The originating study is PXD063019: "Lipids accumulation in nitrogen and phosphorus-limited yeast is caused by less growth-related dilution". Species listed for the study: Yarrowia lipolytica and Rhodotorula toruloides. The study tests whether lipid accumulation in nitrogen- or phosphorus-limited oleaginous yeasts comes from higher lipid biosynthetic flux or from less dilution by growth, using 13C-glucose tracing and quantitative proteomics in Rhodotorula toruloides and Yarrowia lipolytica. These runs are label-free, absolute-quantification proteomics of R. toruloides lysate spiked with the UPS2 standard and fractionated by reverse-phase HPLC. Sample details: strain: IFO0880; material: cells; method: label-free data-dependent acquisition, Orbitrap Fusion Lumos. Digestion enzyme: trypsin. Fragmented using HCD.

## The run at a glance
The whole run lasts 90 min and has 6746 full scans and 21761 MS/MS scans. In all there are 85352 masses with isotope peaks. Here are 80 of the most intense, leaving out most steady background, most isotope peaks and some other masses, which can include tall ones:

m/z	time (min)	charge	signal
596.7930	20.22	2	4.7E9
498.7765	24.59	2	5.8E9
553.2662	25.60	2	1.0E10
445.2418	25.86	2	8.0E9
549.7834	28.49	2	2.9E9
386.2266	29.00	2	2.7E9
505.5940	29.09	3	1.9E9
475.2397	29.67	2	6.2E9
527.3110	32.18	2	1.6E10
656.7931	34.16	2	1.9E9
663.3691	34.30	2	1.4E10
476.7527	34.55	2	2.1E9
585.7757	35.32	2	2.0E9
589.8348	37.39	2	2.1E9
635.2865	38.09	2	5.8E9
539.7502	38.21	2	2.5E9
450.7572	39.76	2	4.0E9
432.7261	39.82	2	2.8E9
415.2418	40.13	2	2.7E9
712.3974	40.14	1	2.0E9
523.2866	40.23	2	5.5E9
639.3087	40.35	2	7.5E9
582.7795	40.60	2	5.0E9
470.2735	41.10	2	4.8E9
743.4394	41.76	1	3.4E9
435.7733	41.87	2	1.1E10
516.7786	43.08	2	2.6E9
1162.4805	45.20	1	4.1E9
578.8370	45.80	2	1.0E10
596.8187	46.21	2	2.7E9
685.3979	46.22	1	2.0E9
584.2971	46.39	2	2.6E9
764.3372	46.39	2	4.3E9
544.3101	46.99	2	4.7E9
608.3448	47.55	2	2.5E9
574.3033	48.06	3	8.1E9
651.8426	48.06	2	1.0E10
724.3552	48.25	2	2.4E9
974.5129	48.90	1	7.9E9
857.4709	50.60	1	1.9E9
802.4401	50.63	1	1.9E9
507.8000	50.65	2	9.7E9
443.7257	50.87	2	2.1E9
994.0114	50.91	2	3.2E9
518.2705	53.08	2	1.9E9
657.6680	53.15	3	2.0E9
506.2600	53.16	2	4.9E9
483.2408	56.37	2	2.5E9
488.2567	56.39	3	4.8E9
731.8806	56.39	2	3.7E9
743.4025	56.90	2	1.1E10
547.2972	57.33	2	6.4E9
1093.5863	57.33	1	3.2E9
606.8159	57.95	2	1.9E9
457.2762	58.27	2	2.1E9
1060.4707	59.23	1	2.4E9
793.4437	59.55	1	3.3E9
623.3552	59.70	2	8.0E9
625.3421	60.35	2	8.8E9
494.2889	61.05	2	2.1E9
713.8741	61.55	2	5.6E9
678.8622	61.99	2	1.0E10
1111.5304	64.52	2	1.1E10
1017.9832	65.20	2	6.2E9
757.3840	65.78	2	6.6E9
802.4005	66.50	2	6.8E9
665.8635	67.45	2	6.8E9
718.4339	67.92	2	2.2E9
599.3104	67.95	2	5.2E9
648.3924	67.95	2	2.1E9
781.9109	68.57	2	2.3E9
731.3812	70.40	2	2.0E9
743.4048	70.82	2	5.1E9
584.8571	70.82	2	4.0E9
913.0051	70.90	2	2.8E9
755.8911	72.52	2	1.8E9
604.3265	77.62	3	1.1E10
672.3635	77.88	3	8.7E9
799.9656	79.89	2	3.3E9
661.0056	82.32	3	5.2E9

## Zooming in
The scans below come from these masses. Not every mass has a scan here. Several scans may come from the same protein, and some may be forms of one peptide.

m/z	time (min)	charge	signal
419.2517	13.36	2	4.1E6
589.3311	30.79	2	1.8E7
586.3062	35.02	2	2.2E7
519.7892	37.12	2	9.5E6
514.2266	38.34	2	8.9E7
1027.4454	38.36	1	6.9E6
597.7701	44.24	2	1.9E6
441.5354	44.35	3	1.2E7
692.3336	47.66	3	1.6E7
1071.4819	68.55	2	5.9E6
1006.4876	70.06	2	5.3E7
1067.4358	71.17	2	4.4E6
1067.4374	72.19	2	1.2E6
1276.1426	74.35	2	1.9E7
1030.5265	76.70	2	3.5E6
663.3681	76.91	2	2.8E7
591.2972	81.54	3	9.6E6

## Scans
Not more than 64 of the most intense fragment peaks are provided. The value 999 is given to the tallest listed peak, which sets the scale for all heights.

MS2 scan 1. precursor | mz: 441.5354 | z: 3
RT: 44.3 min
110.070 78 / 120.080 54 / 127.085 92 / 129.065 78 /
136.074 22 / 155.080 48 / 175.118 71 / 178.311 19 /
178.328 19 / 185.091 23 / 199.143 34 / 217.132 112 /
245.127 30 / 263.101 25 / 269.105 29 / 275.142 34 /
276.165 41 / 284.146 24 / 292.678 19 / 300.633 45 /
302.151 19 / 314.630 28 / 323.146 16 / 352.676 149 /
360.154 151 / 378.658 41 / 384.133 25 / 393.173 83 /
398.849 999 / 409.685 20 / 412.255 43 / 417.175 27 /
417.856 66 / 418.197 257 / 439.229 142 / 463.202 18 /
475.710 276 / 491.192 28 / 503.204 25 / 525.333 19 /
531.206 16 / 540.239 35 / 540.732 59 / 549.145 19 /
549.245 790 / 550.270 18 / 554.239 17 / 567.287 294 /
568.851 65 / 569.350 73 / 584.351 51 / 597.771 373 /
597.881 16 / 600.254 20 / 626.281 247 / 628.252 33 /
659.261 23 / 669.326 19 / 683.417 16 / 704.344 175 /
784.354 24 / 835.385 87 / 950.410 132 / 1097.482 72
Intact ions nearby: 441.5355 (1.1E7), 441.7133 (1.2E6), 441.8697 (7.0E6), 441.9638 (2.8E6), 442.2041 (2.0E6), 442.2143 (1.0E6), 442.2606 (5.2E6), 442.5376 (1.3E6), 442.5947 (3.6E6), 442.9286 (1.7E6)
Call: AGPFDMHQYTR
Certainty: near certain
Other contenders: n/a
Source protein: Acyltransferase ChoActase/COT/CPT (FGENESH: predicted gene_8.83, A0A0K3CIB6)
Fragment assignments:
110.07	immonium H
120.08	immonium F
127.09	int. GP-CO
129.07	b2
136.07	immonium Y
155.08	int. GP
175.12	y1
217.13	int. PF-CO
245.13	int. PF
263.10	int. FD
269.11	int. MH
275.14	y4-H2O^2+
276.17	y2
284.15	y4^2+
302.15	int. GPF
352.68	y5^2+
360.15	int. PFD
378.66	b7^2+
384.13	int. DMH
393.17	int. QYT
398.85	y9^3+
409.69	y6-NH3^2+
417.18	int. GPFD
417.86	y10^3+
418.20	y6^2+
439.23	y3
475.71	y7^2+
491.19	int. PFDM
540.24	y8-H2O^2+
540.73	y8-NH3^2+
549.25	y8^2+
567.29	y4
597.77	y9^2+
626.28	y10^2+
628.25	int. PFDMH
704.34	y5
835.39	y6
950.41	y7
1097.48	y8

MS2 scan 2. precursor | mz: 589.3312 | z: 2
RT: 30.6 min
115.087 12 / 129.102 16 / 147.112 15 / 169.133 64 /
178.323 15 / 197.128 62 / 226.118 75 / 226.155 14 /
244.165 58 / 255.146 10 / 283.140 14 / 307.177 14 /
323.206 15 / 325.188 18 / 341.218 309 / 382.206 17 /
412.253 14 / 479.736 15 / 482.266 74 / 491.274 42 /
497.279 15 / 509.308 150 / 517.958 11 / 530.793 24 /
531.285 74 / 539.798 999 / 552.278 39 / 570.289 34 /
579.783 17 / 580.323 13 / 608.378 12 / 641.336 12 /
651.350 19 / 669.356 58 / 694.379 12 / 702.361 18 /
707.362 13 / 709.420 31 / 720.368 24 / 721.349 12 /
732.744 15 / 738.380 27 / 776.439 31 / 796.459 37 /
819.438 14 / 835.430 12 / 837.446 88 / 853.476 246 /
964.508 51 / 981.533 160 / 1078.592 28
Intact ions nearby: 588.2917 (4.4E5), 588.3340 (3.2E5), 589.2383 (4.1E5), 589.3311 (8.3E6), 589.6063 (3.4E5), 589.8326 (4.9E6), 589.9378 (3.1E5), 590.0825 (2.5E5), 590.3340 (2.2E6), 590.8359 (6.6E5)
Call: VPQGSTVPAPPK
Certainty: near certain
Other contenders: n/a
Source protein: BY PROTMAP: gi|472587229|gb|EMS24728.1| regulator of G protein signaling [Rhodosporidium toruloides NP11] gi|647401153|emb|CDR47189.1| RHTO0S14e00474g1_1 [Rhodosporidium toruloides] (FGENESH: predicted gene_2.520, A0A0K3CAC6)
Fragment assignments:
129.10	y1-H2O
147.11	y1
169.13	a2
197.13	b2
226.12	int. PQ
226.16	y2-H2O
244.17	y2
283.14	int. PQG
307.18	b3-H2O
323.21	y3-H2O
325.19	b3
341.22	y3
382.21	b4
412.25	y4
482.27	y10-H2O^2+
491.27	y10^2+
509.31	y5
530.79	y11-H2O^2+
531.29	y11-NH3^2+
539.80	y11^2+
552.28	b6-H2O
570.29	b6
580.32	parent-H2O^2+
608.38	y6
651.35	b7-H2O
669.36	b7
709.42	y7
796.46	y8
819.44	b9-H2O
837.45	b9
853.48	y9
964.51	y10-NH3
981.53	y10
1078.59	y11

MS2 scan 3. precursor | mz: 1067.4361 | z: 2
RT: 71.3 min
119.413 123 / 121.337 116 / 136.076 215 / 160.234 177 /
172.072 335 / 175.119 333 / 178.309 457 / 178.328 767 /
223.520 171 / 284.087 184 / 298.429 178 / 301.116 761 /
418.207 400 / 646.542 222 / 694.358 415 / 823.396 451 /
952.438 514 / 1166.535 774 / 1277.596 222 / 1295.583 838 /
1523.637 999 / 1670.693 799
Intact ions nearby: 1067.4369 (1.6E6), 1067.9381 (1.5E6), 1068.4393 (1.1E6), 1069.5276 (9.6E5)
Call: GNEYFC[Nethylmaleimide]EVDEEYIQDR
Certainty: near certain
Other contenders: n/a
Source protein: Casein kinase II subunit beta (Rt10032_c02g0989, A0A511K9G4)
Fragment assignments:
136.08	immonium Y
172.07	b2
175.12	y1
284.09	b3-NH3
301.12	b3
418.21	y3
694.36	y5
823.40	y6
952.44	y7
1166.54	y9
1295.58	y10
1523.64	y11
1670.69	y12

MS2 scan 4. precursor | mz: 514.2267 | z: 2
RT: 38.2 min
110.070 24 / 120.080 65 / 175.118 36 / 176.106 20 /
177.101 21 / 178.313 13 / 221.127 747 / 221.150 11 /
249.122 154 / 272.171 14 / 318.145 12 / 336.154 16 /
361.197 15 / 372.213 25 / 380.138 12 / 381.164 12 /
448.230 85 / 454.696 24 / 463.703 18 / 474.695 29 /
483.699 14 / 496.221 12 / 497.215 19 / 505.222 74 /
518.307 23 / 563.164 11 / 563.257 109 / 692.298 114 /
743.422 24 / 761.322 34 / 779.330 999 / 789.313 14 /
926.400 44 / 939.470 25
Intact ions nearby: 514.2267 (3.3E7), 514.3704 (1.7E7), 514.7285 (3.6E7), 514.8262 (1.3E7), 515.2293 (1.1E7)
Call: TFSEDSWR
Certainty: near certain
Other contenders: n/a
Source protein: Acyltransferase ChoActase/COT/CPT (FGENESH: predicted gene_8.83, A0A0K3CIB6)
Fragment assignments:
120.08	immonium F
175.12	y1
221.13	a2
249.12	b2
318.15	b3-H2O
336.15	b3
361.20	y2
381.16	y6-H2O^2+
448.23	y3
454.70	y7-H2O^2+
463.70	y7^2+
505.22	parent-H2O^2+
563.26	y4
692.30	y5
761.32	y6-H2O
779.33	y6
926.40	y7

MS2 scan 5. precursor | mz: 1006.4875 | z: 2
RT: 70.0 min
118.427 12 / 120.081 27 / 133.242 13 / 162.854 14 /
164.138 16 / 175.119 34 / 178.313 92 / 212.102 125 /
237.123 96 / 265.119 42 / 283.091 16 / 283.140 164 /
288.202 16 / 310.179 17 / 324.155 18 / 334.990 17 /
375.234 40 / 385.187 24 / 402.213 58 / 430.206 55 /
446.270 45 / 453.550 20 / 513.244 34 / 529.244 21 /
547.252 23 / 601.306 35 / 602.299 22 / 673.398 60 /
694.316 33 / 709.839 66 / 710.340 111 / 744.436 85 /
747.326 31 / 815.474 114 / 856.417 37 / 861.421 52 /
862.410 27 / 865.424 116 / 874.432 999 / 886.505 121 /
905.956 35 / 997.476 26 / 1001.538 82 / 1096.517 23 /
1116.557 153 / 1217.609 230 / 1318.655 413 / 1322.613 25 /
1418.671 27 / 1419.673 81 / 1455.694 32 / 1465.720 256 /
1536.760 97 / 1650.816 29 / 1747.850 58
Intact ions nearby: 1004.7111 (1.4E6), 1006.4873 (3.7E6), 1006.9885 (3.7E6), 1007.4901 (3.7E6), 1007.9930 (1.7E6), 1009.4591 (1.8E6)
Call: TYPNAFTTDDAAANLASLR
Certainty: near certain
Other contenders: n/a
Source protein: BY PROTMAP: gi|472587229|gb|EMS24728.1| regulator of G protein signaling [Rhodosporidium toruloides NP11] gi|647401153|emb|CDR47189.1| RHTO0S14e00474g1_1 [Rhodosporidium toruloides] (FGENESH: predicted gene_2.520, A0A0K3CAC6)
Fragment assignments:
120.08	immonium F
175.12	y1
212.10	int. PN
237.12	a2
265.12	b2
283.14	int. PNA
288.20	y2
375.23	y3
430.21	int. PNAF
446.27	y4
529.24	b5-H2O
547.25	b5
673.40	y6
694.32	b6
744.44	y7
815.47	y8
865.42	y17-H2O^2+
874.43	y17^2+
886.51	y9
997.48	parent-H2O^2+
1001.54	y10
1116.56	y11
1217.61	y12
1318.66	y13
1465.72	y14
1536.76	y15
1650.82	y16
1747.85	y17

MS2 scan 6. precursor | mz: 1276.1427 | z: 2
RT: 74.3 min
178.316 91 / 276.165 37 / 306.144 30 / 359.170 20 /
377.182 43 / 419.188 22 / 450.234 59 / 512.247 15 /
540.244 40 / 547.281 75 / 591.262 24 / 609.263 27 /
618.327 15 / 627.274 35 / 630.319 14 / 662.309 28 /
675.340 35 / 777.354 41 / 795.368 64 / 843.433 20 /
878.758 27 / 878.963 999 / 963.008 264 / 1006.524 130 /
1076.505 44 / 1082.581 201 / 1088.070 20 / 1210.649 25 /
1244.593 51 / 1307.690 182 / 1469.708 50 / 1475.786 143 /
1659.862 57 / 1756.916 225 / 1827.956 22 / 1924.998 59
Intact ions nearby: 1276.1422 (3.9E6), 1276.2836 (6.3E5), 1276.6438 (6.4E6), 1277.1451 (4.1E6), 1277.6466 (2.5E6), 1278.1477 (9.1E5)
Call: SAFAYSPAPPSPAPQPPLLDAAETR
Certainty: near certain
Other contenders: n/a
Source protein: BY PROTMAP: gi|647397902|emb|CDR41309.1| RHTO0S06e00562g1_1 [Rhodosporidium toruloides] (FGENESH: predicted gene_2.20, A0A0K3C926)
Fragment assignments:
276.17	y2
306.14	b3
359.17	b4-H2O
377.18	b4
450.23	int. PAPPS
512.25	a5
540.24	b5
547.28	y5
609.26	b6-H2O
627.27	b6
662.31	y6
777.35	b8-H2O
795.37	b8
878.96	y17^2+
963.01	y19^2+
1006.52	y20^2+
1076.51	b11
1082.58	y10
1210.65	y11
1244.59	b13
1307.69	y12
1469.71	b15
1475.79	y14
1659.86	y16
1756.92	y17
1827.96	y18
1925.00	y19

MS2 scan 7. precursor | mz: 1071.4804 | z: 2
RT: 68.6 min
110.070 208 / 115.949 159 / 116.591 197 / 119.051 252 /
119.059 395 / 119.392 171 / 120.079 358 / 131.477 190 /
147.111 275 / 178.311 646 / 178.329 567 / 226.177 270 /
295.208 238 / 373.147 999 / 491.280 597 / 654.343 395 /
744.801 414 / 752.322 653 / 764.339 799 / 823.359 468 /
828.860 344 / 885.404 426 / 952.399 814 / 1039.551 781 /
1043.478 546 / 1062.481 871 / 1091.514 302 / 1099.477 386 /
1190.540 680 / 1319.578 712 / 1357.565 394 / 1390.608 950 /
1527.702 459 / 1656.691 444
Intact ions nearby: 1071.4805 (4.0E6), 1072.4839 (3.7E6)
Call: AD[Dehydrated]GFIEHAEFSGNMYGTSVK
Certainty: very likely
Other contenders: n/a
Source protein: Guanylate kinase (FGENESH: predicted gene_16.160, A0A0K3CQM3)
Fragment assignments:
110.07	immonium H
120.08	immonium F
147.11	y1
373.15	b4
491.28	y5
654.34	y6
744.80	b14^2+
752.32	b7
764.34	y14^2+
823.36	b8
828.86	y15^2+
885.40	y16^2+
952.40	b9
1043.48	y10
1062.48	parent-H2O^2+
1099.48	b10
1190.54	y11
1319.58	y12
1357.57	b13
1390.61	y13
1527.70	y14
1656.69	y15

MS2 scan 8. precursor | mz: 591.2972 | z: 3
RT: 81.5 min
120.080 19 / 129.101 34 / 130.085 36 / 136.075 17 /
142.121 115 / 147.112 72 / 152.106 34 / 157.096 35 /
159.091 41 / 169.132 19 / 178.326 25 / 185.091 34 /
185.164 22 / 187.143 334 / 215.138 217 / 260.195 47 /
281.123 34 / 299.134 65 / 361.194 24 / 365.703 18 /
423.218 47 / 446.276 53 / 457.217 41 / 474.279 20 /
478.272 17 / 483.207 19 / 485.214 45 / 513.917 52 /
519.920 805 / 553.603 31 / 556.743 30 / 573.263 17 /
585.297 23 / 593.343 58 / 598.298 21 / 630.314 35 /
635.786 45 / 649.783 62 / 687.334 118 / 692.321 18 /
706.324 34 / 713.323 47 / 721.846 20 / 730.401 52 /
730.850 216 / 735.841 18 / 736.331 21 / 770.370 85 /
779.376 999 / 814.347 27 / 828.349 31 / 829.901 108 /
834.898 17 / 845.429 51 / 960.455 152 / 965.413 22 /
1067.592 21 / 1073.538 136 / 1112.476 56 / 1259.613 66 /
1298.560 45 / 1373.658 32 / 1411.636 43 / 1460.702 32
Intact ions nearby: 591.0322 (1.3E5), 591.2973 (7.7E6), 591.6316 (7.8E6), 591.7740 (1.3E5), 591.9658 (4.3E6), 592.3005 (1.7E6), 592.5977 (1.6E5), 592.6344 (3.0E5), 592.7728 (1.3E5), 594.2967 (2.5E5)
Call: ITPSNWLDDHFWIK
Certainty: near certain
Other contenders: n/a
Source protein: Acyltransferase ChoActase/COT/CPT (FGENESH: predicted gene_8.83, A0A0K3CIB6)
Fragment assignments:
120.08	immonium F
129.10	y1-H2O
130.09	y1-NH3
147.11	y1
157.10	int. PS-CO
159.09	immonium W
185.09	int. PS
187.14	a2
215.14	b2
260.20	y2
281.12	int. PSN-H2O
299.13	int. PSN
365.70	y5^2+
423.22	y6^2+
446.28	y3
485.21	int. PSNW
519.92	y12^3+
553.60	y13^3+
585.30	parent-H2O^3+
593.34	y4
598.30	int. PSNWL
630.31	y9^2+
687.33	y10^2+
713.32	int. PSNWLD
721.85	y11-H2O^2+
730.40	y5
730.85	y11^2+
770.37	y12-H2O^2+
779.38	y12^2+
829.90	y13^2+
845.43	y6
960.46	y7
1073.54	y8
1259.61	y9
1373.66	y10
1460.70	y11

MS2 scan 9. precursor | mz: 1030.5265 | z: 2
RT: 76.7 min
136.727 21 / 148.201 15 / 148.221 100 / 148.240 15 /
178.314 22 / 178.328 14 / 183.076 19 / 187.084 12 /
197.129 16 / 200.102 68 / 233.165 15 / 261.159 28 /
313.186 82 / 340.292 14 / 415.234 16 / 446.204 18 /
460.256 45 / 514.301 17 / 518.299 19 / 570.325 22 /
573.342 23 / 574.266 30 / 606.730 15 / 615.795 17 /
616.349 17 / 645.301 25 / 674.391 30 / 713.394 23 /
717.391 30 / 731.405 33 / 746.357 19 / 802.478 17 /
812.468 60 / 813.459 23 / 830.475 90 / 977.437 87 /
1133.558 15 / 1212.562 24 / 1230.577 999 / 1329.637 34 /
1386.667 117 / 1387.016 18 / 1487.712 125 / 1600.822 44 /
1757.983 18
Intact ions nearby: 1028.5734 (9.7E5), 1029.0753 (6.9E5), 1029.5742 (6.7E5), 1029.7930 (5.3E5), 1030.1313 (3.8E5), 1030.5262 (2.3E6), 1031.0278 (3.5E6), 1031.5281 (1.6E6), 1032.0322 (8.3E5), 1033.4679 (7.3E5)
Call: AQLFLTGVPGVGSSTAGAC[Nethylmaleimide]AK
Certainty: near certain
Other contenders: n/a
Source protein: Uncharacterized protein (FGENESH: predicted gene_1.507, A0A0K3CBX6)
Fragment assignments:
183.08	b2-NH3
197.13	int. VP
200.10	b2
233.17	int. LF-CO
261.16	int. LF
313.19	b3
446.20	y3
460.26	b4
573.34	b5
574.27	y5
615.80	y13^2+
645.30	y6
674.39	b6
713.39	b7-H2O
731.41	b7
746.36	y7
802.48	a8
812.47	b8-H2O
813.46	b8-NH3
830.48	b8
977.44	y10
1212.56	y13-H2O
1230.58	y13
1329.64	y14
1386.67	y15
1487.71	y16
1600.82	y17

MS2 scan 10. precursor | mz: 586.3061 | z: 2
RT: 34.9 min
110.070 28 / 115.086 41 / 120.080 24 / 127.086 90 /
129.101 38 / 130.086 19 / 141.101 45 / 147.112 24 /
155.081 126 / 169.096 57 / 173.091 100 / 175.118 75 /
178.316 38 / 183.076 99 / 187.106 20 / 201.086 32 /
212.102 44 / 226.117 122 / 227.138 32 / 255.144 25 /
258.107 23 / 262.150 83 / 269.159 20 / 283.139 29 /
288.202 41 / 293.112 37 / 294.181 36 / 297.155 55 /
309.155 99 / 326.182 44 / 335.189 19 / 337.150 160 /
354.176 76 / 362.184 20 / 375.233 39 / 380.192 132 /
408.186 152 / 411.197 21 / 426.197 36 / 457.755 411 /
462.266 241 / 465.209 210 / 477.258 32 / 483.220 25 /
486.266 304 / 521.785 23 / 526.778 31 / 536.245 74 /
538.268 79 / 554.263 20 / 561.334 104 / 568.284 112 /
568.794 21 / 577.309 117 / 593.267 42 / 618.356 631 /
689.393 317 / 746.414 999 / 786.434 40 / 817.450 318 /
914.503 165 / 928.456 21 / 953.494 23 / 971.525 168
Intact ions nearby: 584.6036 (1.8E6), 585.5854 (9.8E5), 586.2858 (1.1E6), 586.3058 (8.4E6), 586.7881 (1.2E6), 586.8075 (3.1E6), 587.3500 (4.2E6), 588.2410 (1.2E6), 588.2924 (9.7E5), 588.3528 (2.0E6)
Call: EAGPAGAGVSLSR
Certainty: near certain
Other contenders: n/a
Source protein: Protein kinase domain-containing protein (FGENESH: predicted gene_14.36, A0A0K3CQ70)
Fragment assignments:
127.09	int. GP-CO
141.10	int. PA-CO
155.08	int. GP
169.10	int. PA
173.09	a2
175.12	y1
183.08	b2-H2O
187.11	int. VS
201.09	b2
226.12	int. AGP
258.11	b3
262.15	y2
283.14	int. GPAG
297.16	int. AGPA
337.15	b4-H2O
354.18	int. PAGAG
375.23	y3
408.19	b5-H2O
426.20	b5
457.76	y10^2+
462.27	y4
465.21	b6-H2O
477.26	y11-H2O^2+
483.22	b6
486.27	y11^2+
521.79	y12^2+
536.25	b7-H2O
561.33	y5
593.27	b8-H2O
618.36	y6
689.39	y7
746.41	y8
817.45	y9
914.50	y10
971.53	y11

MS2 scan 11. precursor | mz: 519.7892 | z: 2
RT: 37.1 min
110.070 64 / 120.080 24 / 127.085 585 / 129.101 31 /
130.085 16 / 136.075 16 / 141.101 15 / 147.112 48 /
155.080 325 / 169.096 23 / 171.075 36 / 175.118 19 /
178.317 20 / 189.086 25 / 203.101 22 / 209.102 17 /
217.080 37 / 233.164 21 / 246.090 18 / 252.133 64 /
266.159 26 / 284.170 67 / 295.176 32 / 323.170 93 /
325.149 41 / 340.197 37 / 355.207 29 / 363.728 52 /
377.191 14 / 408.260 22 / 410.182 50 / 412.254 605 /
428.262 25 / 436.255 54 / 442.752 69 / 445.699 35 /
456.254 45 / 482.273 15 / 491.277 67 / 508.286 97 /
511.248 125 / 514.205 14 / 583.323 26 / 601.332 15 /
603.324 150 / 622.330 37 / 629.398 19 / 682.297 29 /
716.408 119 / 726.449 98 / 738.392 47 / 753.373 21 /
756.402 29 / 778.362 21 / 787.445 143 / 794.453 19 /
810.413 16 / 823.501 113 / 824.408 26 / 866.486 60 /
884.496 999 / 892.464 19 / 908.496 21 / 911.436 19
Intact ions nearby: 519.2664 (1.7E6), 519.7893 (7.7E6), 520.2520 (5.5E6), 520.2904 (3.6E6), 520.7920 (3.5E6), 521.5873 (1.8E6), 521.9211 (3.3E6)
Call: GPPAIFTAHK
Certainty: near certain
Other contenders: n/a
Source protein: Protein kinase domain-containing protein (FGENESH: predicted gene_14.36, A0A0K3CQ70)
Fragment assignments:
110.07	immonium H
120.08	immonium F
127.09	a2
129.10	y1-H2O
130.09	y1-NH3
141.10	int. PA-CO
147.11	y1
155.08	b2
169.10	int. PA
209.10	int. AH
252.13	b3
266.16	y2-H2O
284.17	y2
295.18	a4
323.17	b4
355.21	y3
408.26	a5
436.26	b5
442.75	y8^2+
456.25	y4
482.27	y9-H2O^2+
491.28	y9^2+
583.32	b6
601.33	int. PAIFTA
603.32	y5
716.41	y6
787.45	y7
866.49	y8-H2O
884.50	y8
892.46	b9

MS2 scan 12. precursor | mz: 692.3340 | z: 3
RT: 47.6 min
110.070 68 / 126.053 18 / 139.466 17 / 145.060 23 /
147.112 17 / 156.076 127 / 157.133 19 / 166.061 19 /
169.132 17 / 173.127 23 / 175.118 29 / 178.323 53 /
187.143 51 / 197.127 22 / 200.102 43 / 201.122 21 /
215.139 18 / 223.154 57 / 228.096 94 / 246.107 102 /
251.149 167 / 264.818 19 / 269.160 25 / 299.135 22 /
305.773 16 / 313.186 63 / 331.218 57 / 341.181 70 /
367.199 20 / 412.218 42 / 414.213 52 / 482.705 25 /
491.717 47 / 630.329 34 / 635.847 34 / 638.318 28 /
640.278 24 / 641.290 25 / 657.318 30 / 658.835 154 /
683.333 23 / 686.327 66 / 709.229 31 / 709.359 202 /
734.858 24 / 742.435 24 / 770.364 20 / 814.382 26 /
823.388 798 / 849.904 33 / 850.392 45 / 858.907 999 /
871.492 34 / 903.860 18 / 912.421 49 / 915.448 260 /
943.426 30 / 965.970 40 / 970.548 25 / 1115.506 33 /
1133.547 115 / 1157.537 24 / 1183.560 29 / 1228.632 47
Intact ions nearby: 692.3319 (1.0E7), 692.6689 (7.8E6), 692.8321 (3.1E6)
Call: no reliable match

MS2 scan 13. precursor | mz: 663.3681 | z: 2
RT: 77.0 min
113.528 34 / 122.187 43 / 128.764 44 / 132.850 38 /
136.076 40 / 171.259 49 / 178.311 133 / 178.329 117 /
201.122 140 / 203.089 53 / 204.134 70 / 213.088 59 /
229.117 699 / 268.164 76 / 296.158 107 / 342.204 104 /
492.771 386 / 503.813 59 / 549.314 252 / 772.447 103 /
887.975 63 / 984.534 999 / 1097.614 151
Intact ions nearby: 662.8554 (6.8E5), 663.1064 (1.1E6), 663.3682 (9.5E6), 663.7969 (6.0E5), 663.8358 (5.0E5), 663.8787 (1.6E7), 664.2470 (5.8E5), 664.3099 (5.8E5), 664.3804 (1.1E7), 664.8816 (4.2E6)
Call: VELPDGLEGLVGK
Certainty: very likely
Other contenders: n/a
Source protein: BY PROTMAP: gi|472585678|gb|EMS23229.1| GDP-fucose protein O-fucosyltransferase family protein [Rhodosporidium toruloides NP11] gi|647400635|emb|CDR46295.1| RHTO0S12e02520g1_1 [Rhodosporidium torul... (FGENESH: predicted gene_14.161, A0A0K3CQJ8)
Fragment assignments:
201.12	a2
204.13	y2
213.09	int. PD
229.12	b2
342.20	b3
492.77	y10^2+
549.31	y11^2+
772.45	y8
984.53	y10
1097.61	y11

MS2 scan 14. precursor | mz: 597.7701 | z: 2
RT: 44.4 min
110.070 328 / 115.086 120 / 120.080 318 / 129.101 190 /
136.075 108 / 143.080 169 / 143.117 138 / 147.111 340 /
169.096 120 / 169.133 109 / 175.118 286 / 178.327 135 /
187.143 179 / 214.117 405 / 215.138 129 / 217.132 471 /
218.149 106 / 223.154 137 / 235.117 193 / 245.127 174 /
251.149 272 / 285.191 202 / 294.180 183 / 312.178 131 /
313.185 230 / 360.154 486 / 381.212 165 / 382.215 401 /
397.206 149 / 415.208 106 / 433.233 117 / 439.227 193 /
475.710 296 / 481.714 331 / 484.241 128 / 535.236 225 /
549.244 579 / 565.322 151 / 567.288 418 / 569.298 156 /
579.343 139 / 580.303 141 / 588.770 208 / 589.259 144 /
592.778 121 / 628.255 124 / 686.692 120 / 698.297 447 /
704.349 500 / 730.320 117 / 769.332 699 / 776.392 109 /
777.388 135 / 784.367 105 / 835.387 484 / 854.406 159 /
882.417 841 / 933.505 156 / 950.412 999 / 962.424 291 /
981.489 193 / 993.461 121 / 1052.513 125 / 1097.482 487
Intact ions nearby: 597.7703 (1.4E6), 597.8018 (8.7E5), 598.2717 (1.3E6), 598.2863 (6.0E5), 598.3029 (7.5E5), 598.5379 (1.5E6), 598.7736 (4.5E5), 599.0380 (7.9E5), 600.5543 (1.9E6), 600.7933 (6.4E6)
Compared with scan 1, this peptide measures about 128.06 Da lighter. Recurring here: that scan's y3, y4, y5, y6, y7, y7^2+, y8 and y8^2+.
Call: PFDMHQYTR
Certainty: near certain
Other contenders: n/a
Source protein: Acyltransferase ChoActase/COT/CPT (FGENESH: predicted gene_8.83, A0A0K3CIB6)
Fragment assignments:
110.07	immonium H
120.08	immonium F
136.08	immonium Y
175.12	y1
217.13	a2
245.13	b2
360.15	b3
439.23	y3
475.71	y7^2+
549.24	y8^2+
567.29	y4
588.77	parent-H2O^2+
589.26	parent-NH3^2+
628.26	b5
704.35	y5
835.39	y6
950.41	y7
1097.48	y8

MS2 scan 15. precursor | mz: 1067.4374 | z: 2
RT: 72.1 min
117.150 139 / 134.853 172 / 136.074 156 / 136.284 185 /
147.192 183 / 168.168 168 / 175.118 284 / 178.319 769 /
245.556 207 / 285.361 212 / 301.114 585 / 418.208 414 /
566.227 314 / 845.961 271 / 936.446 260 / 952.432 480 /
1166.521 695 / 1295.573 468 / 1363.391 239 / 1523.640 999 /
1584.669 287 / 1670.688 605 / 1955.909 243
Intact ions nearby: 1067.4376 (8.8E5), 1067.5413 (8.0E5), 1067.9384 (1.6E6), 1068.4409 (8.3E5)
The same precursor as scan 3. The peaks in common include scan 3's b3, y1, y3, y7, y9, y10, y11 and y12.
Call: GNEYFC[Nethylmaleimide]EVDEEYIQDR
Certainty: near certain
Other contenders: n/a
Source protein: Casein kinase II subunit beta (Rt10032_c02g0989, A0A511K9G4)
Fragment assignments:
136.07	immonium Y
175.12	y1
301.11	b3
418.21	y3
952.43	y7
1166.52	y9
1295.57	y10
1523.64	y11
1670.69	y12

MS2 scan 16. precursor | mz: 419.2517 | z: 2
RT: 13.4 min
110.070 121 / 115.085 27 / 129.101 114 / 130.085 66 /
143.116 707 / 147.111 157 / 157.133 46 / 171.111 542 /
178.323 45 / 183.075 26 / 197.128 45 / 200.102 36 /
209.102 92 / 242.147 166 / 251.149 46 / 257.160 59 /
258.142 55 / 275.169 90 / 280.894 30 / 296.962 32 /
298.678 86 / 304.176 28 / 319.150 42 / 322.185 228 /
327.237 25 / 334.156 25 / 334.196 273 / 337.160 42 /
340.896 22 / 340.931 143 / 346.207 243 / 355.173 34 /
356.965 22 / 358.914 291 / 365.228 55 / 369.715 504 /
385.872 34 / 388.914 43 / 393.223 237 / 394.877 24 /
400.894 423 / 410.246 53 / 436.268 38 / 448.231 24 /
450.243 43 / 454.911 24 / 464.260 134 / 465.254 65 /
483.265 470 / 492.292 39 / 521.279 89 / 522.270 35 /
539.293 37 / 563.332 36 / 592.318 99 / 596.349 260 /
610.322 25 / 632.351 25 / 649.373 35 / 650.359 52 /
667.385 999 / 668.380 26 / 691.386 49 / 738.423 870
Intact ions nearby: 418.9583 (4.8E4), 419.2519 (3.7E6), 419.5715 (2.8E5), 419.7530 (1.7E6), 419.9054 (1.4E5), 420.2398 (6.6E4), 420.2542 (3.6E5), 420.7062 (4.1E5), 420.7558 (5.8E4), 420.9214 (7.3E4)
Call: VAALHAQK
Certainty: very likely
Other contenders: n/a
Source protein: DUF1014-domain-containing protein (AAT19DRAFT_11983, A0A2T0AEY3)
Fragment assignments:
110.07	immonium H
129.10	y1-H2O
130.09	y1-NH3
143.12	a2
147.11	y1
171.11	b2
200.10	int. AQ
209.10	int. HA
242.15	b3
251.15	int. LH
257.16	y2-H2O
258.14	y2-NH3
275.17	y2
298.68	y5^2+
322.19	int. ALH
334.20	y6^2+
337.16	int. HAQ
346.21	y3
369.72	y7^2+
393.22	int. AALH
410.25	parent-H2O^2+
450.24	int. LHAQ
465.25	y4-H2O
483.27	y4
492.29	b5
563.33	b6
596.35	y5
650.36	y6-NH3
667.39	y6
691.39	b7
738.42	y7

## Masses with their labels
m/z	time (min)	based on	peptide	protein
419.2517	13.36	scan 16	VAALHAQK	DUF1014-domain-containing protein (A0A2T0AEY3)
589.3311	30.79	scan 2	VPQGSTVPAPPK	BY PROTMAP: gi|472587229|gb|EMS24728.1| regulator of G protein signaling [Rhodosporidium toruloides NP11] gi|647401153|emb|CDR47189.1| RHTO0S14e00474g1_1 [Rhodosporidium toruloides] (A0A0K3CAC6)
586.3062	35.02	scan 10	EAGPAGAGVSLSR	Protein kinase domain-containing protein (A0A0K3CQ70)
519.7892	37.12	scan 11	GPPAIFTAHK	Protein kinase domain-containing protein (A0A0K3CQ70)
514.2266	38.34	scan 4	TFSEDSWR	Acyltransferase ChoActase/COT/CPT (A0A0K3CIB6)
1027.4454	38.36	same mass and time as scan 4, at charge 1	TFSEDSWR	Acyltransferase ChoActase/COT/CPT (A0A0K3CIB6)
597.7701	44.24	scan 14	PFDMHQYTR	Acyltransferase ChoActase/COT/CPT (A0A0K3CIB6)
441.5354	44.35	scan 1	AGPFDMHQYTR	Acyltransferase ChoActase/COT/CPT (A0A0K3CIB6)
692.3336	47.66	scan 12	unknown	-
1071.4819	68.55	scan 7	AD[Dehydrated]GFIEHAEFSGNMYGTSVK	Guanylate kinase (A0A0K3CQM3)
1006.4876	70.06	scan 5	TYPNAFTTDDAAANLASLR	BY PROTMAP: gi|472587229|gb|EMS24728.1| regulator of G protein signaling [Rhodosporidium toruloides NP11] gi|647401153|emb|CDR47189.1| RHTO0S14e00474g1_1 [Rhodosporidium toruloides] (A0A0K3CAC6)
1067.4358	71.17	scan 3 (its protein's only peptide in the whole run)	GNEYFC[Nethylmaleimide]EVDEEYIQDR	Casein kinase II subunit beta (A0A511K9G4) (rests on one peptide)
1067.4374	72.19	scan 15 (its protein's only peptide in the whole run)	GNEYFC[Nethylmaleimide]EVDEEYIQDR	Casein kinase II subunit beta (A0A511K9G4) (rests on one peptide)
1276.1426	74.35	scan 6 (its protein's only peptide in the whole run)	SAFAYSPAPPSPAPQPPLLDAAETR	BY PROTMAP: gi|647397902|emb|CDR41309.1| RHTO0S06e00562g1_1 [Rhodosporidium toruloides] (A0A0K3C926) (rests on one peptide)
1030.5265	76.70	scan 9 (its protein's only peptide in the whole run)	AQLFLTGVPGVGSSTAGAC[Nethylmaleimide]AK	Uncharacterized protein (A0A0K3CBX6) (rests on one peptide)
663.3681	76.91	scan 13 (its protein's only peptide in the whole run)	VELPDGLEGLVGK	BY PROTMAP: gi|472585678|gb|EMS23229.1| GDP-fucose protein O-fucosyltransferase family protein [Rhodosporidium toruloides NP11] gi|647400635|emb|CDR46295.1| RHTO0S12e02520g1_1 [Rhodosporidium torul... (A0A0K3CQJ8) (rests on one peptide)
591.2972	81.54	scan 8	ITPSNWLDDHFWIK	Acyltransferase ChoActase/COT/CPT (A0A0K3CIB6)

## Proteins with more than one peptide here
- Scans 1, 4, 8 and 14: 4 peptides of Acyltransferase ChoActase/COT/CPT (FGENESH: predicted gene_8.83, A0A0K3CIB6). These scans cover residues 138-151, 225-235 and 541-548 of its 704 residues.
- Scans 2 and 5: 2 peptides of BY PROTMAP: gi|472587229|gb|EMS24728.1| regulator of G protein signaling [Rhodosporidium toruloides NP11] gi|647401153|emb|CDR47189.1| RHTO0S14e00474g1_1 [Rhodosporidium toruloides] (FGENESH: predicted gene_2.520, A0A0K3CAC6). These scans cover residues 56-74 and 712-723 of its 724 residues.
- Scans 10 and 11: 2 peptides of Protein kinase domain-containing protein (FGENESH: predicted gene_14.36, A0A0K3CQ70). These scans cover residues 1054-1066 and 1283-1292 of its 2174 residues.